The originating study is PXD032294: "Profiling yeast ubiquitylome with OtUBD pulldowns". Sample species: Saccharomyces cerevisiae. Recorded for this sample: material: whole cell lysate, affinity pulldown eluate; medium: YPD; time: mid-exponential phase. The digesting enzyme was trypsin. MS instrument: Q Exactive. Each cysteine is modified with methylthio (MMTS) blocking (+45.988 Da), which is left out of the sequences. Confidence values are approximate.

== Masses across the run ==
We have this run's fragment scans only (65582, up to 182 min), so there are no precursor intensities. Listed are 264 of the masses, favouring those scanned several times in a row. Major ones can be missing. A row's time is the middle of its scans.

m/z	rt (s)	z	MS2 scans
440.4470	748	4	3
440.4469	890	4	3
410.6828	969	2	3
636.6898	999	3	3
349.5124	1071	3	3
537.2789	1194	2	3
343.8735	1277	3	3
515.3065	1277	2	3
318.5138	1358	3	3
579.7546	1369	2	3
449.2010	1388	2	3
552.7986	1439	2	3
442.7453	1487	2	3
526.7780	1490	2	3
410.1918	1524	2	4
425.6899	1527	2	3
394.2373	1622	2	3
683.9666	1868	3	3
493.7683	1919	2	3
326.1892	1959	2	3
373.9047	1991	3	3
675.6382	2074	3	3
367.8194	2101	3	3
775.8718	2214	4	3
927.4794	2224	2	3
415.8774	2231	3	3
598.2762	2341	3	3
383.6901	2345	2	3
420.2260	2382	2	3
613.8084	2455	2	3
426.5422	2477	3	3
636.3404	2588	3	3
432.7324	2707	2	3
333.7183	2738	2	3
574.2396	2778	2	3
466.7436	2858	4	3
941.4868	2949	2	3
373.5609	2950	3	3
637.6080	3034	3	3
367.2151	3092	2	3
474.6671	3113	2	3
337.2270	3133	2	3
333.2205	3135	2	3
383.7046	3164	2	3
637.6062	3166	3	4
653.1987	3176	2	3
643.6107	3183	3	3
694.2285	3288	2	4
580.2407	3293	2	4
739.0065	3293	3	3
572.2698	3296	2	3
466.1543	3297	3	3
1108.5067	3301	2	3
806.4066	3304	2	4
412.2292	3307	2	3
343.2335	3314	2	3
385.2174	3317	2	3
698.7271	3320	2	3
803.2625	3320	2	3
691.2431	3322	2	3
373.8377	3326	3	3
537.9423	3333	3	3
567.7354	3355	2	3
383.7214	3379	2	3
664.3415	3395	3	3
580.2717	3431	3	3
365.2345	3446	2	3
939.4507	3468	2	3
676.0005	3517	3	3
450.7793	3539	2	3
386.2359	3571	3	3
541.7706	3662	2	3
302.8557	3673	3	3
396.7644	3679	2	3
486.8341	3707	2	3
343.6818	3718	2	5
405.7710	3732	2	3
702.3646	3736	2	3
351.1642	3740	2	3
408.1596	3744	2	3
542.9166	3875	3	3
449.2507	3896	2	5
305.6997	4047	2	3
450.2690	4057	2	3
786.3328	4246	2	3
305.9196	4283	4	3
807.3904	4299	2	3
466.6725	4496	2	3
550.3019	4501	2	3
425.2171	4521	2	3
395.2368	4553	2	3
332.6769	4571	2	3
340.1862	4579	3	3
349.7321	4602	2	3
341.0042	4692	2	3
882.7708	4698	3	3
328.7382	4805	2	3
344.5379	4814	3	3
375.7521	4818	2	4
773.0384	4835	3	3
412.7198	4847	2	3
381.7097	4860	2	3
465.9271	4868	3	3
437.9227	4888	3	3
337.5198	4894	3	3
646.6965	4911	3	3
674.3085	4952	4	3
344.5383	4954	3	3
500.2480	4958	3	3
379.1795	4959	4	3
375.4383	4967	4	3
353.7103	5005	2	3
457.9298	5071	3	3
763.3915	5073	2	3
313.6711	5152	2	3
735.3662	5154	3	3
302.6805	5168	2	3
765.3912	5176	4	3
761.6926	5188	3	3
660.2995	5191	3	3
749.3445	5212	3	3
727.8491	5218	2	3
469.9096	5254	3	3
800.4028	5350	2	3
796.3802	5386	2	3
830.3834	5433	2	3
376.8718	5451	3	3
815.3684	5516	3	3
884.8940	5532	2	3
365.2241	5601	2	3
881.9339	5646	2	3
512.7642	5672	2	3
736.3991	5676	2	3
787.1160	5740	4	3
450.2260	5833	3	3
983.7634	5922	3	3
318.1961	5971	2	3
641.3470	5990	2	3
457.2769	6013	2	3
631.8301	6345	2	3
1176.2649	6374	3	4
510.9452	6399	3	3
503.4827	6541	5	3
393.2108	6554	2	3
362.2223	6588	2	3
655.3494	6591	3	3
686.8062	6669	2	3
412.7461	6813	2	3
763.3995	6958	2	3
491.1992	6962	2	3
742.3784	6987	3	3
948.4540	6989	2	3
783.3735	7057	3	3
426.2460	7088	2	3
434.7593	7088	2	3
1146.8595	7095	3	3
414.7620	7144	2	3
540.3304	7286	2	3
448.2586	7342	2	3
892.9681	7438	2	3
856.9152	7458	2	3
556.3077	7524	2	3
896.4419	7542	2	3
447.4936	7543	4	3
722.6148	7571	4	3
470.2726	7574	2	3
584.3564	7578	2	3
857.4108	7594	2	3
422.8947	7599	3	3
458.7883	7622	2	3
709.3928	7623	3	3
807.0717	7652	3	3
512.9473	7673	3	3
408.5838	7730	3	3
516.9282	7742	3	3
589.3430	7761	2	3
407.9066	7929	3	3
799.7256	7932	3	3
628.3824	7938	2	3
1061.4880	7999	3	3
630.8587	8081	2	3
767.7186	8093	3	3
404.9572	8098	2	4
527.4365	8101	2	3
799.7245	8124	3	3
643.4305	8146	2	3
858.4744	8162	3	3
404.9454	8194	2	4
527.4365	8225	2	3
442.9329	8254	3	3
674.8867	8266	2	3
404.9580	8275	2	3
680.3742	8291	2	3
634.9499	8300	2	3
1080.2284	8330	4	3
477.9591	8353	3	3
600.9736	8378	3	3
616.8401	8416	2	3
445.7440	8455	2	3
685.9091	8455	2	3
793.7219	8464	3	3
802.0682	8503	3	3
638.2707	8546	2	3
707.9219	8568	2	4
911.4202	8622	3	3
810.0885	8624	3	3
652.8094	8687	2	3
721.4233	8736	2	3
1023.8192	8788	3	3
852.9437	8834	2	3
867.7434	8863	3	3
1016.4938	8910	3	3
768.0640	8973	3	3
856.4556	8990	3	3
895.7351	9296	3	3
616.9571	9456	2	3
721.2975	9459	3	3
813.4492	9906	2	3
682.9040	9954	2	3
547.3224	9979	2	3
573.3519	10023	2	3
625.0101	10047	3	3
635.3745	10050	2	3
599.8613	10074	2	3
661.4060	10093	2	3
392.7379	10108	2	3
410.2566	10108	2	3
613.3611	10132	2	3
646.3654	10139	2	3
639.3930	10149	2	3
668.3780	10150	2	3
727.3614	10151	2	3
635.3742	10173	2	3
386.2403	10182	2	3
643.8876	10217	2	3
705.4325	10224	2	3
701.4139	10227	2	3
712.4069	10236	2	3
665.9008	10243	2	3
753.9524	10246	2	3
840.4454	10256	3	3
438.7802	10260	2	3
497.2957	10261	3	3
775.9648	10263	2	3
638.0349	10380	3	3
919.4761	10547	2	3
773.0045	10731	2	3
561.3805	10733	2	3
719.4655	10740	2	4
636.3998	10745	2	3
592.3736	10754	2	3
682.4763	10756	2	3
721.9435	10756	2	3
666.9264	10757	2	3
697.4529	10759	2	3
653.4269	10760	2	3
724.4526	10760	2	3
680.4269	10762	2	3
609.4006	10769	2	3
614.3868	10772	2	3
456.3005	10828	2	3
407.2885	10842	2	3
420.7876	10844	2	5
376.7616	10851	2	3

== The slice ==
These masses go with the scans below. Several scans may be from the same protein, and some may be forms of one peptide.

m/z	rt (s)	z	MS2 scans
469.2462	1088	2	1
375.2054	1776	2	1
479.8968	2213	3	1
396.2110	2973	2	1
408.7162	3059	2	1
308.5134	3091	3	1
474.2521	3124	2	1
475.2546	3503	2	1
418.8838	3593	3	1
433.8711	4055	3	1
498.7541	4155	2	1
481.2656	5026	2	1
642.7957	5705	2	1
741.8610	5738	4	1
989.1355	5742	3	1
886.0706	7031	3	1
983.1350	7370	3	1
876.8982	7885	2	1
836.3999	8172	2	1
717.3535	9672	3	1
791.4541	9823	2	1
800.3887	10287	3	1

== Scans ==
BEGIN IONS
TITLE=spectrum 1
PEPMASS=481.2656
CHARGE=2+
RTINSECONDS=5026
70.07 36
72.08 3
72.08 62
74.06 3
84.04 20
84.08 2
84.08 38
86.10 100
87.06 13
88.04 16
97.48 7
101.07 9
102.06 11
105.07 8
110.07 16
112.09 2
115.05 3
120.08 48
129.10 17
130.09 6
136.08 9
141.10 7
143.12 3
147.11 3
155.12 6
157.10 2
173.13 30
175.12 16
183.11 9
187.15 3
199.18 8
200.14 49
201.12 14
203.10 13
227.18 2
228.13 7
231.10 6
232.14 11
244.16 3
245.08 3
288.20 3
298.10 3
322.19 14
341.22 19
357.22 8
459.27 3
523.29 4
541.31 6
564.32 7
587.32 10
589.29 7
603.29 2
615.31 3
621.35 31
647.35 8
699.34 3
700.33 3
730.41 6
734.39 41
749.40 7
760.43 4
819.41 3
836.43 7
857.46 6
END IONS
Ions assigned: immonium Q-NH3 84.04; immonium L/I 86.10; a1 87.06; immonium Q 101.07; immonium R-NH3 112.09; immonium F 120.08; y1 175.12; a2 200.14; b2 228.13; y2 288.20; y4 459.27; y5 587.32; y6 734.39
Interpretation: NIFQNGLR - 95%
Source protein: U3 small nucleolar RNA-associated protein 6 (UTP6, Q02354)

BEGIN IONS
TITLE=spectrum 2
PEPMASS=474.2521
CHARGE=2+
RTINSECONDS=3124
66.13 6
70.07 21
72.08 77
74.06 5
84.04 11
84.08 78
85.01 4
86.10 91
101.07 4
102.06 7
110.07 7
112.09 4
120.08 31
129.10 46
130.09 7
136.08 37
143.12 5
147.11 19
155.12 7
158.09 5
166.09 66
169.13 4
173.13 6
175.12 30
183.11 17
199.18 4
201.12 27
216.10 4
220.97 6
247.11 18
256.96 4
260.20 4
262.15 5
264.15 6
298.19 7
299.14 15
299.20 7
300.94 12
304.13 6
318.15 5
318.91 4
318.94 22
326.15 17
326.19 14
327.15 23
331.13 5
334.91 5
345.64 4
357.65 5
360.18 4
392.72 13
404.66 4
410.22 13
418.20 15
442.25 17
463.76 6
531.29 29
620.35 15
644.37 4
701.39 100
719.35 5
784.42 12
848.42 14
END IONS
Ions assigned: immonium V 72.08; immonium E-H2O 84.04; immonium L/I 86.10; immonium E 102.06; immonium R-NH3 112.09; y1-NH3 158.09; y1 175.12; b2-CH4SO 183.11; b2 247.11; b3 304.13; internal-M(ox)GL 318.15; y3 418.20; parent-CH4SO 2+ 442.25; y4 531.29; y5 644.37; y6 701.39; y7-CH4SO 784.42; y7 848.42
Interpretation: VM(ox)GLINER - 99%
Source protein: U3 small nucleolar RNA-associated protein 6 (UTP6, Q02354)

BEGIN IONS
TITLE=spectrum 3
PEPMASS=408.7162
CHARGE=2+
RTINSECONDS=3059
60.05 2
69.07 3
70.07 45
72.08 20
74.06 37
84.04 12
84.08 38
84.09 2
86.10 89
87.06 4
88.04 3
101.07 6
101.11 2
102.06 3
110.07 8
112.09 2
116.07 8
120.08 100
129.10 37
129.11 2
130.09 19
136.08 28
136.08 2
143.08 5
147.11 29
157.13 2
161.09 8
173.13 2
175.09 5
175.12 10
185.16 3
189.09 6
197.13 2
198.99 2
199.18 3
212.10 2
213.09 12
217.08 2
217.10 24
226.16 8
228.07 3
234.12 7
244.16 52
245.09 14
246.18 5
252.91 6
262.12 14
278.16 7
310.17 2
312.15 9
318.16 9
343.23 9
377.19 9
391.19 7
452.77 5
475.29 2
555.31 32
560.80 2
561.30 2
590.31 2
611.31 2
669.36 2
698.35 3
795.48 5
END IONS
Ions assigned: immonium P 70.07; immonium V 72.08; immonium K-NH3 84.08; immonium N 87.06; immonium D 88.04; immonium K 101.11; immonium F 120.08; y1-H2O 129.10; y1-NH3 130.09; y1 147.11; internal-VP 197.13; internal-NP 212.10; internal-PD 213.09; y2-H2O 226.16; a2 234.12; y2 244.16; b2-NH3 245.09; b2 262.12; y5 2+ 278.16; internal-PDV 312.15; y3 343.23; y5 555.31; y6 669.36
Interpretation: FNPDVPK - 98%
Source protein: U3 small nucleolar RNA-associated protein 6 (UTP6, Q02354)

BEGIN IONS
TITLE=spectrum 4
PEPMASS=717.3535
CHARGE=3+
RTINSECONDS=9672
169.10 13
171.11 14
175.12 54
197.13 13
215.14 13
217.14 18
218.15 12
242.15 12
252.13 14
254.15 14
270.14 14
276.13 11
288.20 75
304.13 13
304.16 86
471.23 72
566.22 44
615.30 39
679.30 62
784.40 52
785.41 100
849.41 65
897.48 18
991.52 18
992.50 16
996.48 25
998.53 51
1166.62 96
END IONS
Ions assigned: b2 171.11; y1 175.12; y2 304.16; y4 566.22; y5-CH4SO 615.30; y5 679.30; y7-CH4SO 785.41; y7 849.41; b10 991.52; y8 996.48
Interpretation: LGITGTYLGDYFGILM(ox)DER - 90%
Source protein: Phosphatidyl-N-methylethanolamine N-methyltransferase (OPI3, P05375)

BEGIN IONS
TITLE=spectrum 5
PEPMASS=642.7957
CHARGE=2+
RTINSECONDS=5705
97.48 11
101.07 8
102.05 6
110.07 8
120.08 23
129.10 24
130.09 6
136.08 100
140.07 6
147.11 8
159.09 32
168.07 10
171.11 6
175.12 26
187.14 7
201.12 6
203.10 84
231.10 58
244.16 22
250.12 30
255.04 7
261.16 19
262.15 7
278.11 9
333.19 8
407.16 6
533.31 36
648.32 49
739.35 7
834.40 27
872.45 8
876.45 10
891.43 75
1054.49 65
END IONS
Ions assigned: immonium E 102.05; immonium Y 136.08; immonium W 159.09; y1 175.12; internal-SL 201.12; a2 203.10; b2 231.10; y2 262.15; y3 333.19; y5 533.31; y6 648.32; y7 834.40; y8 891.43; y9 1054.49
Interpretation: TEYGWDSLASR - 99%
Source protein: Pre-mRNA-splicing factor SNU114 (SNU114, P36048)

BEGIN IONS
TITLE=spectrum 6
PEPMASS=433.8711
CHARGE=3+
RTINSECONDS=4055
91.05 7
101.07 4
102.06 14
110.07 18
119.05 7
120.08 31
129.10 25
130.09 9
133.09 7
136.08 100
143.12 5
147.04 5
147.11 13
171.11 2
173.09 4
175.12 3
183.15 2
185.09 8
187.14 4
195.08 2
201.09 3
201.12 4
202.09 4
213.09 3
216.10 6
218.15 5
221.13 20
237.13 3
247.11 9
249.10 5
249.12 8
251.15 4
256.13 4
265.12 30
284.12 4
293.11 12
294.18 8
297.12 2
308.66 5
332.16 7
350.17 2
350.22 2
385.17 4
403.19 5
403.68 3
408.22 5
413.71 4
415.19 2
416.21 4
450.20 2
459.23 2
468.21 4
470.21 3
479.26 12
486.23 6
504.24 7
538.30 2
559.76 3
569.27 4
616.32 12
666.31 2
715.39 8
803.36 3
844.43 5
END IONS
Ions assigned: immonium E 102.06; immonium H 110.07; immonium F 120.08; y1-H2O 129.10; y1-NH3 130.09; immonium Y 136.08; y1 147.11; internal-VH 237.13; a2 265.12; b2 293.11; y2 294.18; y5 2+ 308.66; y3 408.22; y7-H2O 2+ 413.71; internal-HANF 470.21; y4 479.26; y8 2+ 504.24; y9-H2O 2+ 559.76; y5 616.32; y6 715.39; y7 844.43
Interpretation: YEYEVHANFK - 99%
Source protein: U3 small nucleolar RNA-associated protein 6 (UTP6, Q02354)

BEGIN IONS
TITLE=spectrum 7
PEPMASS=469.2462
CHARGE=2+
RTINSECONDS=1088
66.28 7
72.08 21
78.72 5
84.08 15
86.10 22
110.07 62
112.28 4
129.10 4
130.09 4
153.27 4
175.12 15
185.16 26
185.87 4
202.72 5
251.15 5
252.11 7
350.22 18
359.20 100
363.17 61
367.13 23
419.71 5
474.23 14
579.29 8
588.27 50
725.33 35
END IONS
Ions assigned: immonium V 72.08; immonium L/I 86.10; immonium H 110.07; y1 175.12; a2 185.16; internal-LH 251.15; internal-HN 252.11; b3 350.22; y3 359.20; y6 2+ 363.17; internal-HND 367.13; y7 2+ 419.71; y4 474.23; b5 579.29; y5 588.27; y6 725.33
Interpretation: VLHNDPSR - 99%
Source protein: Actin-related protein 2 (ARP2, P32381)

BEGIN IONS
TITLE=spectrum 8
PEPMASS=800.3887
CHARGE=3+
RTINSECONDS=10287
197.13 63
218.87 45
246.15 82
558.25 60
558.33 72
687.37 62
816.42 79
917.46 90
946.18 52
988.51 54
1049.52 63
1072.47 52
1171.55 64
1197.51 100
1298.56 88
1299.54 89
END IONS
Ions assigned: internal-PV 197.13; y2 246.15; b5 558.25; y5 558.33; y6 687.37; y7 816.42; y8 917.46; b9 988.51; y10 1197.51; y11 1298.56
Interpretation: VDM(ox)PVIFGLLTCMTEEQALAR - 90%
Source protein: 6,7-dimethyl-8-ribityllumazine synthase (RIB4, P50861)

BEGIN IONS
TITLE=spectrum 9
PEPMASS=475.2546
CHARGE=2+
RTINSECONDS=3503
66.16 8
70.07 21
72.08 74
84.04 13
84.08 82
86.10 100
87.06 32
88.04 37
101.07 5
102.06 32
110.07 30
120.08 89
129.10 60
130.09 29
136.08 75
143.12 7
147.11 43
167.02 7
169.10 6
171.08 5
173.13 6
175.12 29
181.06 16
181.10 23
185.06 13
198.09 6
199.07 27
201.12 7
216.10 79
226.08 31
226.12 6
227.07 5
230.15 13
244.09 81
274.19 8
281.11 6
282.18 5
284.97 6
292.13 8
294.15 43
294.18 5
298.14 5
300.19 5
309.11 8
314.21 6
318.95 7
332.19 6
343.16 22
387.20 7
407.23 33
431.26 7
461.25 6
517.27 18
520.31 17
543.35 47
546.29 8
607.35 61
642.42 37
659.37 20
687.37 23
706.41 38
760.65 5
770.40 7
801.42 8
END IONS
Ions assigned: immonium V 72.08; immonium E-H2O 84.04; immonium K-NH3 84.08; immonium L/I 86.10; a1 87.06; immonium E 102.06; y1-H2O 129.10; y1-NH3 130.09; y1 147.11; internal-SL-CO 173.13; internal-SL 201.12; a2 216.10; b2-H2O 226.08; b2-NH3 227.07; y2-CH4SO 230.15; b2 244.09; internal-VSL-H2O 282.18; y2 294.15; internal-VSL 300.19; internal-SLI 314.21; b3 343.16; y3 407.23; y4 520.31; y5-CH4SO 543.35; y5 607.35; y6-CH4SO 642.42; y6 706.41
Interpretation: NEVSLIM(ox)K - 99%
Source protein: U3 small nucleolar RNA-associated protein 6 (UTP6, Q02354)

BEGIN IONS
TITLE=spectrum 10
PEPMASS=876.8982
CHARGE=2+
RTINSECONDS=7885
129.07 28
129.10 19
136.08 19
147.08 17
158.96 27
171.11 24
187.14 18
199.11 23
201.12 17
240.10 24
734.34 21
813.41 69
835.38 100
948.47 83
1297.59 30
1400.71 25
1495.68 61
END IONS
Ions assigned: y1-H2O 129.10; internal-PT-CO 171.11; internal-PT 199.11; internal-SL 201.12; b2-H2O 240.10; y6 734.34; y7 835.38; y8 948.47; y11 1297.59; y13 1495.68
Interpretation: EQPTCSLITGENWTK - 90%
Source protein: Phosphatidyl-N-methylethanolamine N-methyltransferase (OPI3, P05375)

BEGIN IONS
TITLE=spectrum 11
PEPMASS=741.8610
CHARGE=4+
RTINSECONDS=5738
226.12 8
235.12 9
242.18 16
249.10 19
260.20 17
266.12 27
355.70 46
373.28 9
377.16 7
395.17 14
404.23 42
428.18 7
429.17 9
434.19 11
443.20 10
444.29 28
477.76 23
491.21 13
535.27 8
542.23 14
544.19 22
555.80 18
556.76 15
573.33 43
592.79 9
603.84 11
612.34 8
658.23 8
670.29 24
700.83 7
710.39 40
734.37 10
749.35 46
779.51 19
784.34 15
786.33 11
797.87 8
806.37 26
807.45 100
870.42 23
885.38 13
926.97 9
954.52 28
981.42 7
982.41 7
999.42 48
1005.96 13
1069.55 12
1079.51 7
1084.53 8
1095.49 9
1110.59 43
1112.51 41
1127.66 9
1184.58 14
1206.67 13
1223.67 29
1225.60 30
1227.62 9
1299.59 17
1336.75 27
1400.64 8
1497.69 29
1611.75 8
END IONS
Ions assigned: internal-PH 235.12; internal-IK 242.18; b2-NH3 249.10; b2 266.12; y6 2+ 355.70; b3-H2O 377.16; b3 395.17; y7 2+ 404.23; internal-NPTD 428.18; b7-H2O 2+ 434.19; b7 2+ 443.20; y4 444.29; y8 2+ 477.76; b8-H2O 2+ 491.21; y9 2+ 535.27; b4 542.23; internal-PTDDD 544.19; b9 2+ 556.76; y5 573.33; y10 2+ 592.79; b5 670.29; y12 2+ 700.83; y6 710.39; b12 2+ 734.37; y13 2+ 749.35; b6 784.34; y14-NH3 2+ 797.87; y14 2+ 806.37; y7 807.45; y15 2+ 870.42; b7 885.38; y16 2+ 926.97; y8 954.52; b8-H2O 981.42; b8-NH3 982.41; b8 999.42; b17 2+ 1005.96; y9 1069.55; b18 2+ 1079.51; b9-NH3 1095.49; b9 1112.51; y10 1184.58; b10 1225.60; y11 1299.59; y12 1400.64; y13 1497.69; y14 1611.75
Interpretation: HQEFQNTNIIKNPTDDDFPHEAVVR - 99%
Source protein: Golgi apparatus membrane protein TVP18 (TVP18, Q04767)

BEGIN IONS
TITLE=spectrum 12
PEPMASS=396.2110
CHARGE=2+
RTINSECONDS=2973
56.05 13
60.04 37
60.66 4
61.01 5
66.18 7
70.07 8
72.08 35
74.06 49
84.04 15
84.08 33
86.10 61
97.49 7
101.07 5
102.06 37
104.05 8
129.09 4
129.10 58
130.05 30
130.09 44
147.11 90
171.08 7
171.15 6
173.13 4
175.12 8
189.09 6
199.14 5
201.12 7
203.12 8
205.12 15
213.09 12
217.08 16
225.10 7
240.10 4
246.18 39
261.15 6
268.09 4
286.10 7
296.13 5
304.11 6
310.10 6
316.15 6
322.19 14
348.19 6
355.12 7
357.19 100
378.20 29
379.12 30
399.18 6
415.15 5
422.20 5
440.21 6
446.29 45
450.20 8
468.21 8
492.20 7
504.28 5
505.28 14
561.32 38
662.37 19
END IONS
Ions assigned: immonium S 60.04; immonium V 72.08; immonium T 74.06; immonium K-NH3 84.08; immonium L/I 86.10; a1 102.06; y1-H2O 129.10; b1 130.05; y1-NH3 130.09; y1 147.11; internal-SI-CO 173.13; internal-TD-CO 189.09; internal-SI 201.12; b2-H2O 213.09; internal-TD 217.08; y2 246.18; internal-TDS-H2O 286.10; internal-TDS 304.11; internal-DSI 316.15; b4-H2O 415.15; y4 446.29; y5 561.32; y6 662.37
Interpretation: (ac)-STDSIVK - 99%
Source protein: Large ribosomal subunit protein eL14A (RPL14A, P36105) (or a close relative)

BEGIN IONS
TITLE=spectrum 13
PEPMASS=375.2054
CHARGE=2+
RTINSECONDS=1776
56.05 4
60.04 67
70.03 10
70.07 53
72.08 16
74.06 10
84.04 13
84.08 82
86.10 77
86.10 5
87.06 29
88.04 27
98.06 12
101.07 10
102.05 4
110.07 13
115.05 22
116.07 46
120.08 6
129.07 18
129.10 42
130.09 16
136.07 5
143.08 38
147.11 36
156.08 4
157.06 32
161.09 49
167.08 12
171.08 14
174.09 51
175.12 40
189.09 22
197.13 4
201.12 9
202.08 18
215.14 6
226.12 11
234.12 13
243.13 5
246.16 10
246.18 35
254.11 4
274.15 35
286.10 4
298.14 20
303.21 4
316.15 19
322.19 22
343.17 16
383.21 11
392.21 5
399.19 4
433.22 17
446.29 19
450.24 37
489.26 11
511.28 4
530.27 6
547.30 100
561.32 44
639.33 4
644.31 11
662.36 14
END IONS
Compared with scan 12, the neutral mass is about 42.01 Da lighter. The peaks in common include scan 12's y1, y2, y4, y5 and y6.
Ions assigned: a1 60.04; immonium V 72.08; immonium T 74.06; immonium K-NH3 84.08; immonium L/I 86.10; immonium D 88.04; y1-H2O 129.10; y1-NH3 130.09; y1 147.11; a2 161.09; b2-H2O 171.08; b2 189.09; y4-NH3 2+ 215.14; y2 246.18; b3-H2O 286.10; internal-DSI-H2O 298.14; internal-DSI 316.15; y4 446.29; y5 561.32; y6 662.36
Interpretation: STDSIVK - 98%
Source protein: Large ribosomal subunit protein eL14A (RPL14A, P36105) (or a close relative)

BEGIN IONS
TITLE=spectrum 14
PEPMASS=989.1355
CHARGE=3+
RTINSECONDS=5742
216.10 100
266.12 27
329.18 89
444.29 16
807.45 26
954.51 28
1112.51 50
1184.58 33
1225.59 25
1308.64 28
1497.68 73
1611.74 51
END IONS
Compared with scan 11, this peptide measures about 0.97 Da heavier. Shared peaks include that scan's b2, b9, b10, y4, y7, y8, y10 and y13.
Ions assigned: internal-NT 216.10; b2 266.12; internal-TNI 329.18; y4 444.29; y7 807.45; y8 954.51; b9 1112.51; y10 1184.58; b10 1225.59; y13 1497.68
Interpretation: HQEFQNTNIIKN(deam)PTDDDFPHEAVVR - 55%; or HQEFQNTNIIKNPTDDDFPHEAVVR via the M+1 peak - 35%
A deamidated peptide is hard to tell from a heavier isotope of the unmodified one.
Source protein: Golgi apparatus membrane protein TVP18 (TVP18, Q04767)

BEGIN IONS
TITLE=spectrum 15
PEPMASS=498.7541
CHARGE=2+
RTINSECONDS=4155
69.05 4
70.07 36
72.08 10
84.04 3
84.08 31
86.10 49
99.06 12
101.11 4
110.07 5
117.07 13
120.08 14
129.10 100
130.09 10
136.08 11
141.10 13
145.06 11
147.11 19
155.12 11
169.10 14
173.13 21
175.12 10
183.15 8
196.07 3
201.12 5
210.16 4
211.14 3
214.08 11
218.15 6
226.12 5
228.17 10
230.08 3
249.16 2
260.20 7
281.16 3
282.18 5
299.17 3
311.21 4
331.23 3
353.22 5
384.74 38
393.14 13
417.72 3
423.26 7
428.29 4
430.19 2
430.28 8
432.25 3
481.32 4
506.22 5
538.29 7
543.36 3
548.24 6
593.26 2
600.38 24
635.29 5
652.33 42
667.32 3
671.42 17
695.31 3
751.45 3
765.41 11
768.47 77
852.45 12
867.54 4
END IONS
Ions assigned: immonium K-NH3 84.08; immonium L/I 86.10; immonium K 101.11; a2 117.07; y1-H2O 129.10; y1-NH3 130.09; immonium Y 136.08; b2 145.06; y1 147.11; b3-H2O 214.08; y2 260.20; internal-NDY 393.14; y7-H2O 2+ 417.72; y3 423.26; internal-SIND 430.19; internal-INDY 506.22; y4 538.29; y5 652.33; y6 765.41; y7 852.45
Interpretation: GSSINDYIK - 99%
Source protein: U3 small nucleolar RNA-associated protein 6 (UTP6, Q02354)
Further peaks fit a co-eluting peptide: KVPAGLAALR, charge 2, m/z 498.32; its peaks: y1 175.12; b2 228.17; y4 430.28; y5 543.36; y6 600.38; y7 671.42; y8 768.47; y9 867.54

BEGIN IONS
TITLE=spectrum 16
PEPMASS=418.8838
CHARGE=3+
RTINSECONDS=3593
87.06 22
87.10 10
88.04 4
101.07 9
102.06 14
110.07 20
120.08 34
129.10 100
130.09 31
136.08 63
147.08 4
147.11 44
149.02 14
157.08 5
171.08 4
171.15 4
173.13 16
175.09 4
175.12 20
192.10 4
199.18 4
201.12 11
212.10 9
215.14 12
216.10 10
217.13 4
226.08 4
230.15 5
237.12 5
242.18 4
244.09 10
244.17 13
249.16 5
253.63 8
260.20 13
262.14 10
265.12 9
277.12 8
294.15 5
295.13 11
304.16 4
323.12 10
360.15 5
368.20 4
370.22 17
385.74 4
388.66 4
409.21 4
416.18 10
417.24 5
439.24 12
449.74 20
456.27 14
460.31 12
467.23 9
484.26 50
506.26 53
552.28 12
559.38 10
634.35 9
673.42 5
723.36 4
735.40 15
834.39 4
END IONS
Ions assigned: a1 87.06; immonium D 88.04; immonium E 102.06; immonium F 120.08; y1-H2O 129.10; y1-NH3 130.09; immonium Y 136.08; y1 147.11; a2 216.10; b2-H2O 226.08; b2 244.09; y4 2+ 253.63; y2 262.14; internal-PFD 360.15; y6 2+ 368.20; y3 409.21; y7 2+ 449.74; y4 506.26; y5 634.35; y6 735.40
Interpretation: NEIYTKPFDK - 99%
Source protein: Lanosterol synthase ERG7 (ERG7, P38604)

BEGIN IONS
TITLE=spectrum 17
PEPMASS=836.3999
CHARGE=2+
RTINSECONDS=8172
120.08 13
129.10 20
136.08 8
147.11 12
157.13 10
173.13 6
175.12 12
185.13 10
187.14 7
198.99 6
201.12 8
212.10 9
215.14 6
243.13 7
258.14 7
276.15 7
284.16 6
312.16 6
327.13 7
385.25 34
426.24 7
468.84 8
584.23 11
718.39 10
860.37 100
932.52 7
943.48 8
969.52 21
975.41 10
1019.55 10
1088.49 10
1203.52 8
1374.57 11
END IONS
Ions assigned: a2 157.13; y1 175.12; b2 185.13; internal-PN 212.10; internal-DPN 327.13; y3 385.25; y7 860.37; y8 975.41; y9 1088.49; y10 1203.52; y12 1374.57
Interpretation: ALIGNDLDPNCDPLR - 90%
Source protein: Phospholipid-transporting ATPase accessory subunit CRF1 (YNR048W, P53740)

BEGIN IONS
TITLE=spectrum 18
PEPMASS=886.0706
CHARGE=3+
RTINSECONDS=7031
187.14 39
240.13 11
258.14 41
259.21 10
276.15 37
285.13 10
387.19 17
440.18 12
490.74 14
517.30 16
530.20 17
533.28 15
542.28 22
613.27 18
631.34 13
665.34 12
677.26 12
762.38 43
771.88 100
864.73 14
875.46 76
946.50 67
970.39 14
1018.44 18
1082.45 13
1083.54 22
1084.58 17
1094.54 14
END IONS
Ions assigned: y2-H2O 258.14; y2 276.15; y3-NH3 387.19; internal-FEY 440.18; y4 517.30; b5 530.20; y9-H2O 2+ 533.28; y9 2+ 542.28; b6-CH4SO 613.27; y5 631.34; b6 677.26; y6 762.38; parent-CH4SO 3+ 864.73; y7 875.46; y8 946.50; b9 1082.45; y9 1083.54
Interpretation: GSTM(ox)HFEYISDSTTHALMNLQEK - 90%
Source protein: 6,7-dimethyl-8-ribityllumazine synthase (RIB4, P50861)

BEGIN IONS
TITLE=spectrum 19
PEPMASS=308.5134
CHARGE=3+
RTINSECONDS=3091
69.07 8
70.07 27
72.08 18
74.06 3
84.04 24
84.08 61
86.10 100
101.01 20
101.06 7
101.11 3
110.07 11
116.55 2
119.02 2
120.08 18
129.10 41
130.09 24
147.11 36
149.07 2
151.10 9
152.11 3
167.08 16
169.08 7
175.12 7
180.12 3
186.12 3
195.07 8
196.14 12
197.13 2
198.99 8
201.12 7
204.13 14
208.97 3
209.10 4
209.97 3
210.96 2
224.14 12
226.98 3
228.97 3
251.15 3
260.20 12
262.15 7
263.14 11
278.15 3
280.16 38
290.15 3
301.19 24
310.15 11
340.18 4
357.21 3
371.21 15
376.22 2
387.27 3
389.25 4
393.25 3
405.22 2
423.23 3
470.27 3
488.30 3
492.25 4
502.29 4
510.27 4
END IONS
Ions assigned: immonium P 70.07; y1 2+ 74.06; immonium K-NH3 84.08; immonium L/I 86.10; immonium K 101.11; immonium H 110.07; y1-H2O 129.10; y1-NH3 130.09; y1 147.11; y3 2+ 151.10; y2-H2O 186.12; y2 204.13; y3 301.19; b3 310.15; y7 2+ 376.22; b4-H2O 405.22; b4 423.23; b5-H2O 492.25; b5 510.27
Interpretation: TAHLSIPGK - 90%
Source protein: Pre-mRNA-splicing factor SNU114 (SNU114, P36048)

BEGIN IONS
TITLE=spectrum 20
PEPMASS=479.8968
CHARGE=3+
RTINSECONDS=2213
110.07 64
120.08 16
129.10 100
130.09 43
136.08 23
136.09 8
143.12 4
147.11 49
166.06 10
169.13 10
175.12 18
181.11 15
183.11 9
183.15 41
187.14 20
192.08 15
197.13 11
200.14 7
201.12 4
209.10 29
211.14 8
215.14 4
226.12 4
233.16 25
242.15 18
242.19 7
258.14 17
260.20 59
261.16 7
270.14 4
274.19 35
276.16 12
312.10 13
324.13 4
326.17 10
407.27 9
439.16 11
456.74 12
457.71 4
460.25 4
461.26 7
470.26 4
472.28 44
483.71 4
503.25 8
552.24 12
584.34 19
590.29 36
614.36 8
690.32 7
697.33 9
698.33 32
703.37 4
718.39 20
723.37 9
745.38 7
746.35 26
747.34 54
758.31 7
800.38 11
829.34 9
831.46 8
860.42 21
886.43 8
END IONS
Ions assigned: immonium H 110.07; y1-H2O 129.10; y1-NH3 130.09; immonium Y 136.08; y1 147.11; a2 181.11; b2 209.10; y2-H2O 258.14; y2 276.16; b3 324.13; internal-PVE 326.17; b4 439.16; y4 472.28; b8 2+ 483.71; b5 552.24; y6 723.37; b7 829.34; y7 886.43
Interpretation: AHDDLYNHPVEK - 99%
Source protein: Growth regulation protein (WHI2, P12611)

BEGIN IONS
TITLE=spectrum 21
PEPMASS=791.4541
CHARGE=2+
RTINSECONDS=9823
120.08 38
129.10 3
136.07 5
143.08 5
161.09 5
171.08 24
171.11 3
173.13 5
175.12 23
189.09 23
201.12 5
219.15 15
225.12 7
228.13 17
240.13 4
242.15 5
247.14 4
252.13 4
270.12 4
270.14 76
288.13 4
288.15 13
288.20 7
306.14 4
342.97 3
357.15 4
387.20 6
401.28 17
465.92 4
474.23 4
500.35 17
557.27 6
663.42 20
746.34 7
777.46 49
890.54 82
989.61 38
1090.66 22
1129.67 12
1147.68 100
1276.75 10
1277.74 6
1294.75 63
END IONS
Ions assigned: immonium F 120.08; immonium Y 136.07; a2 161.09; b2-H2O 171.08; internal-TV-CO 173.13; y1 175.12; b2 189.09; internal-TV 201.12; internal-VF-CO 219.15; internal-LN 228.13; internal-VF 247.14; b3-H2O 270.14; b3 288.15; y2 288.20; internal-FGT 306.14; y3 401.28; b5-H2O 474.23; y4 500.35; y5 663.42; y6 777.46; y7 890.54; y8 989.61; y9 1090.66; y10-H2O 1129.67; y10 1147.68; y11 1294.75
Interpretation: STVFGTVLNYVILR - 99%
Source protein: Lanosterol synthase ERG7 (ERG7, P38604)

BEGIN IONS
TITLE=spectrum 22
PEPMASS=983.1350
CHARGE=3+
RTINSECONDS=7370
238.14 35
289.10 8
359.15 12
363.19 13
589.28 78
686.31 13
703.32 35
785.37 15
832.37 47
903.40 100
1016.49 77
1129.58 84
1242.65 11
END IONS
Ions assigned: no assignments
Interpretation: no confident match
Part of the spectrum fits: GVDKDGNVGNFNETEQILLAENPESEK, charge 3, m/z 982.80; its peaks: y3 363.19; y5 589.28; b7 686.31; y6 703.32; y7 832.37; y8 903.40; y9 1016.49; y10 1129.58

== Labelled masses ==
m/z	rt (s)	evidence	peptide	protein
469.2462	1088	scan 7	VLHNDPSR	ARP2
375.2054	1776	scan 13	STDSIVK	RPL14A (or a close relative)
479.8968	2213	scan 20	AHDDLYNHPVEK	WHI2
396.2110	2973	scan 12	(ac)-STDSIVK	RPL14A (or a close relative)
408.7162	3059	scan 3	FNPDVPK	UTP6
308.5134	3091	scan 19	TAHLSIPGK	SNU114
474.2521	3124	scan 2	VM(ox)GLINER	UTP6
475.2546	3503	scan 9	NEVSLIM(ox)K	UTP6
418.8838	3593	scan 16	NEIYTKPFDK	ERG7
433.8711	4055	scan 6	YEYEVHANFK	UTP6
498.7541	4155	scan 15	GSSINDYIK	UTP6
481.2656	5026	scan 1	NIFQNGLR	UTP6
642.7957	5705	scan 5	TEYGWDSLASR	SNU114
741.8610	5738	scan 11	HQEFQNTNIIKNPTDDDFPHEAVVR	TVP18
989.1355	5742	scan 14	HQEFQNTNIIKN(deam)PTDDDFPHEAVVR (uncertain)	TVP18
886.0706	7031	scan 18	GSTM(ox)HFEYISDSTTHALMNLQEK	RIB4
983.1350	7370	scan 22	unknown	-
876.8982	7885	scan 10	EQPTCSLITGENWTK	OPI3
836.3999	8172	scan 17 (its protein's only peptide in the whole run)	ALIGNDLDPNCDPLR	YNR048W (rests on one peptide)
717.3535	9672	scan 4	LGITGTYLGDYFGILM(ox)DER	OPI3
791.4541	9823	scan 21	STVFGTVLNYVILR	ERG7
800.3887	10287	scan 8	VDM(ox)PVIFGLLTCMTEEQALAR	RIB4

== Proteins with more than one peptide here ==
- Scans 1, 2, 3, 6, 9 and 15: 6 peptides of U3 small nucleolar RNA-associated protein 6 (UTP6, Q02354). These scans cover residues 27-34, 47-55, 153-162, 166-180 and 202-209 of its 440 residues.
- Scans 4 and 10: 2 peptides of Phosphatidyl-N-methylethanolamine N-methyltransferase (OPI3, P05375). These scans cover residues 85-99 and 119-137 of its 206 residues.
- Scans 5 and 19: 2 peptides of Pre-mRNA-splicing factor SNU114 (SNU114, P36048). These scans cover residues 453-461 and 753-763 of its 1008 residues.
- Scans 8 and 18: 2 peptides of 6,7-dimethyl-8-ribityllumazine synthase (RIB4, P50861). These scans cover residues 94-137 of its 169 residues.
- Scans 16 and 21: 2 peptides of Lanosterol synthase ERG7 (ERG7, P38604). These scans cover residues 151-164 and 263-272 of its 731 residues.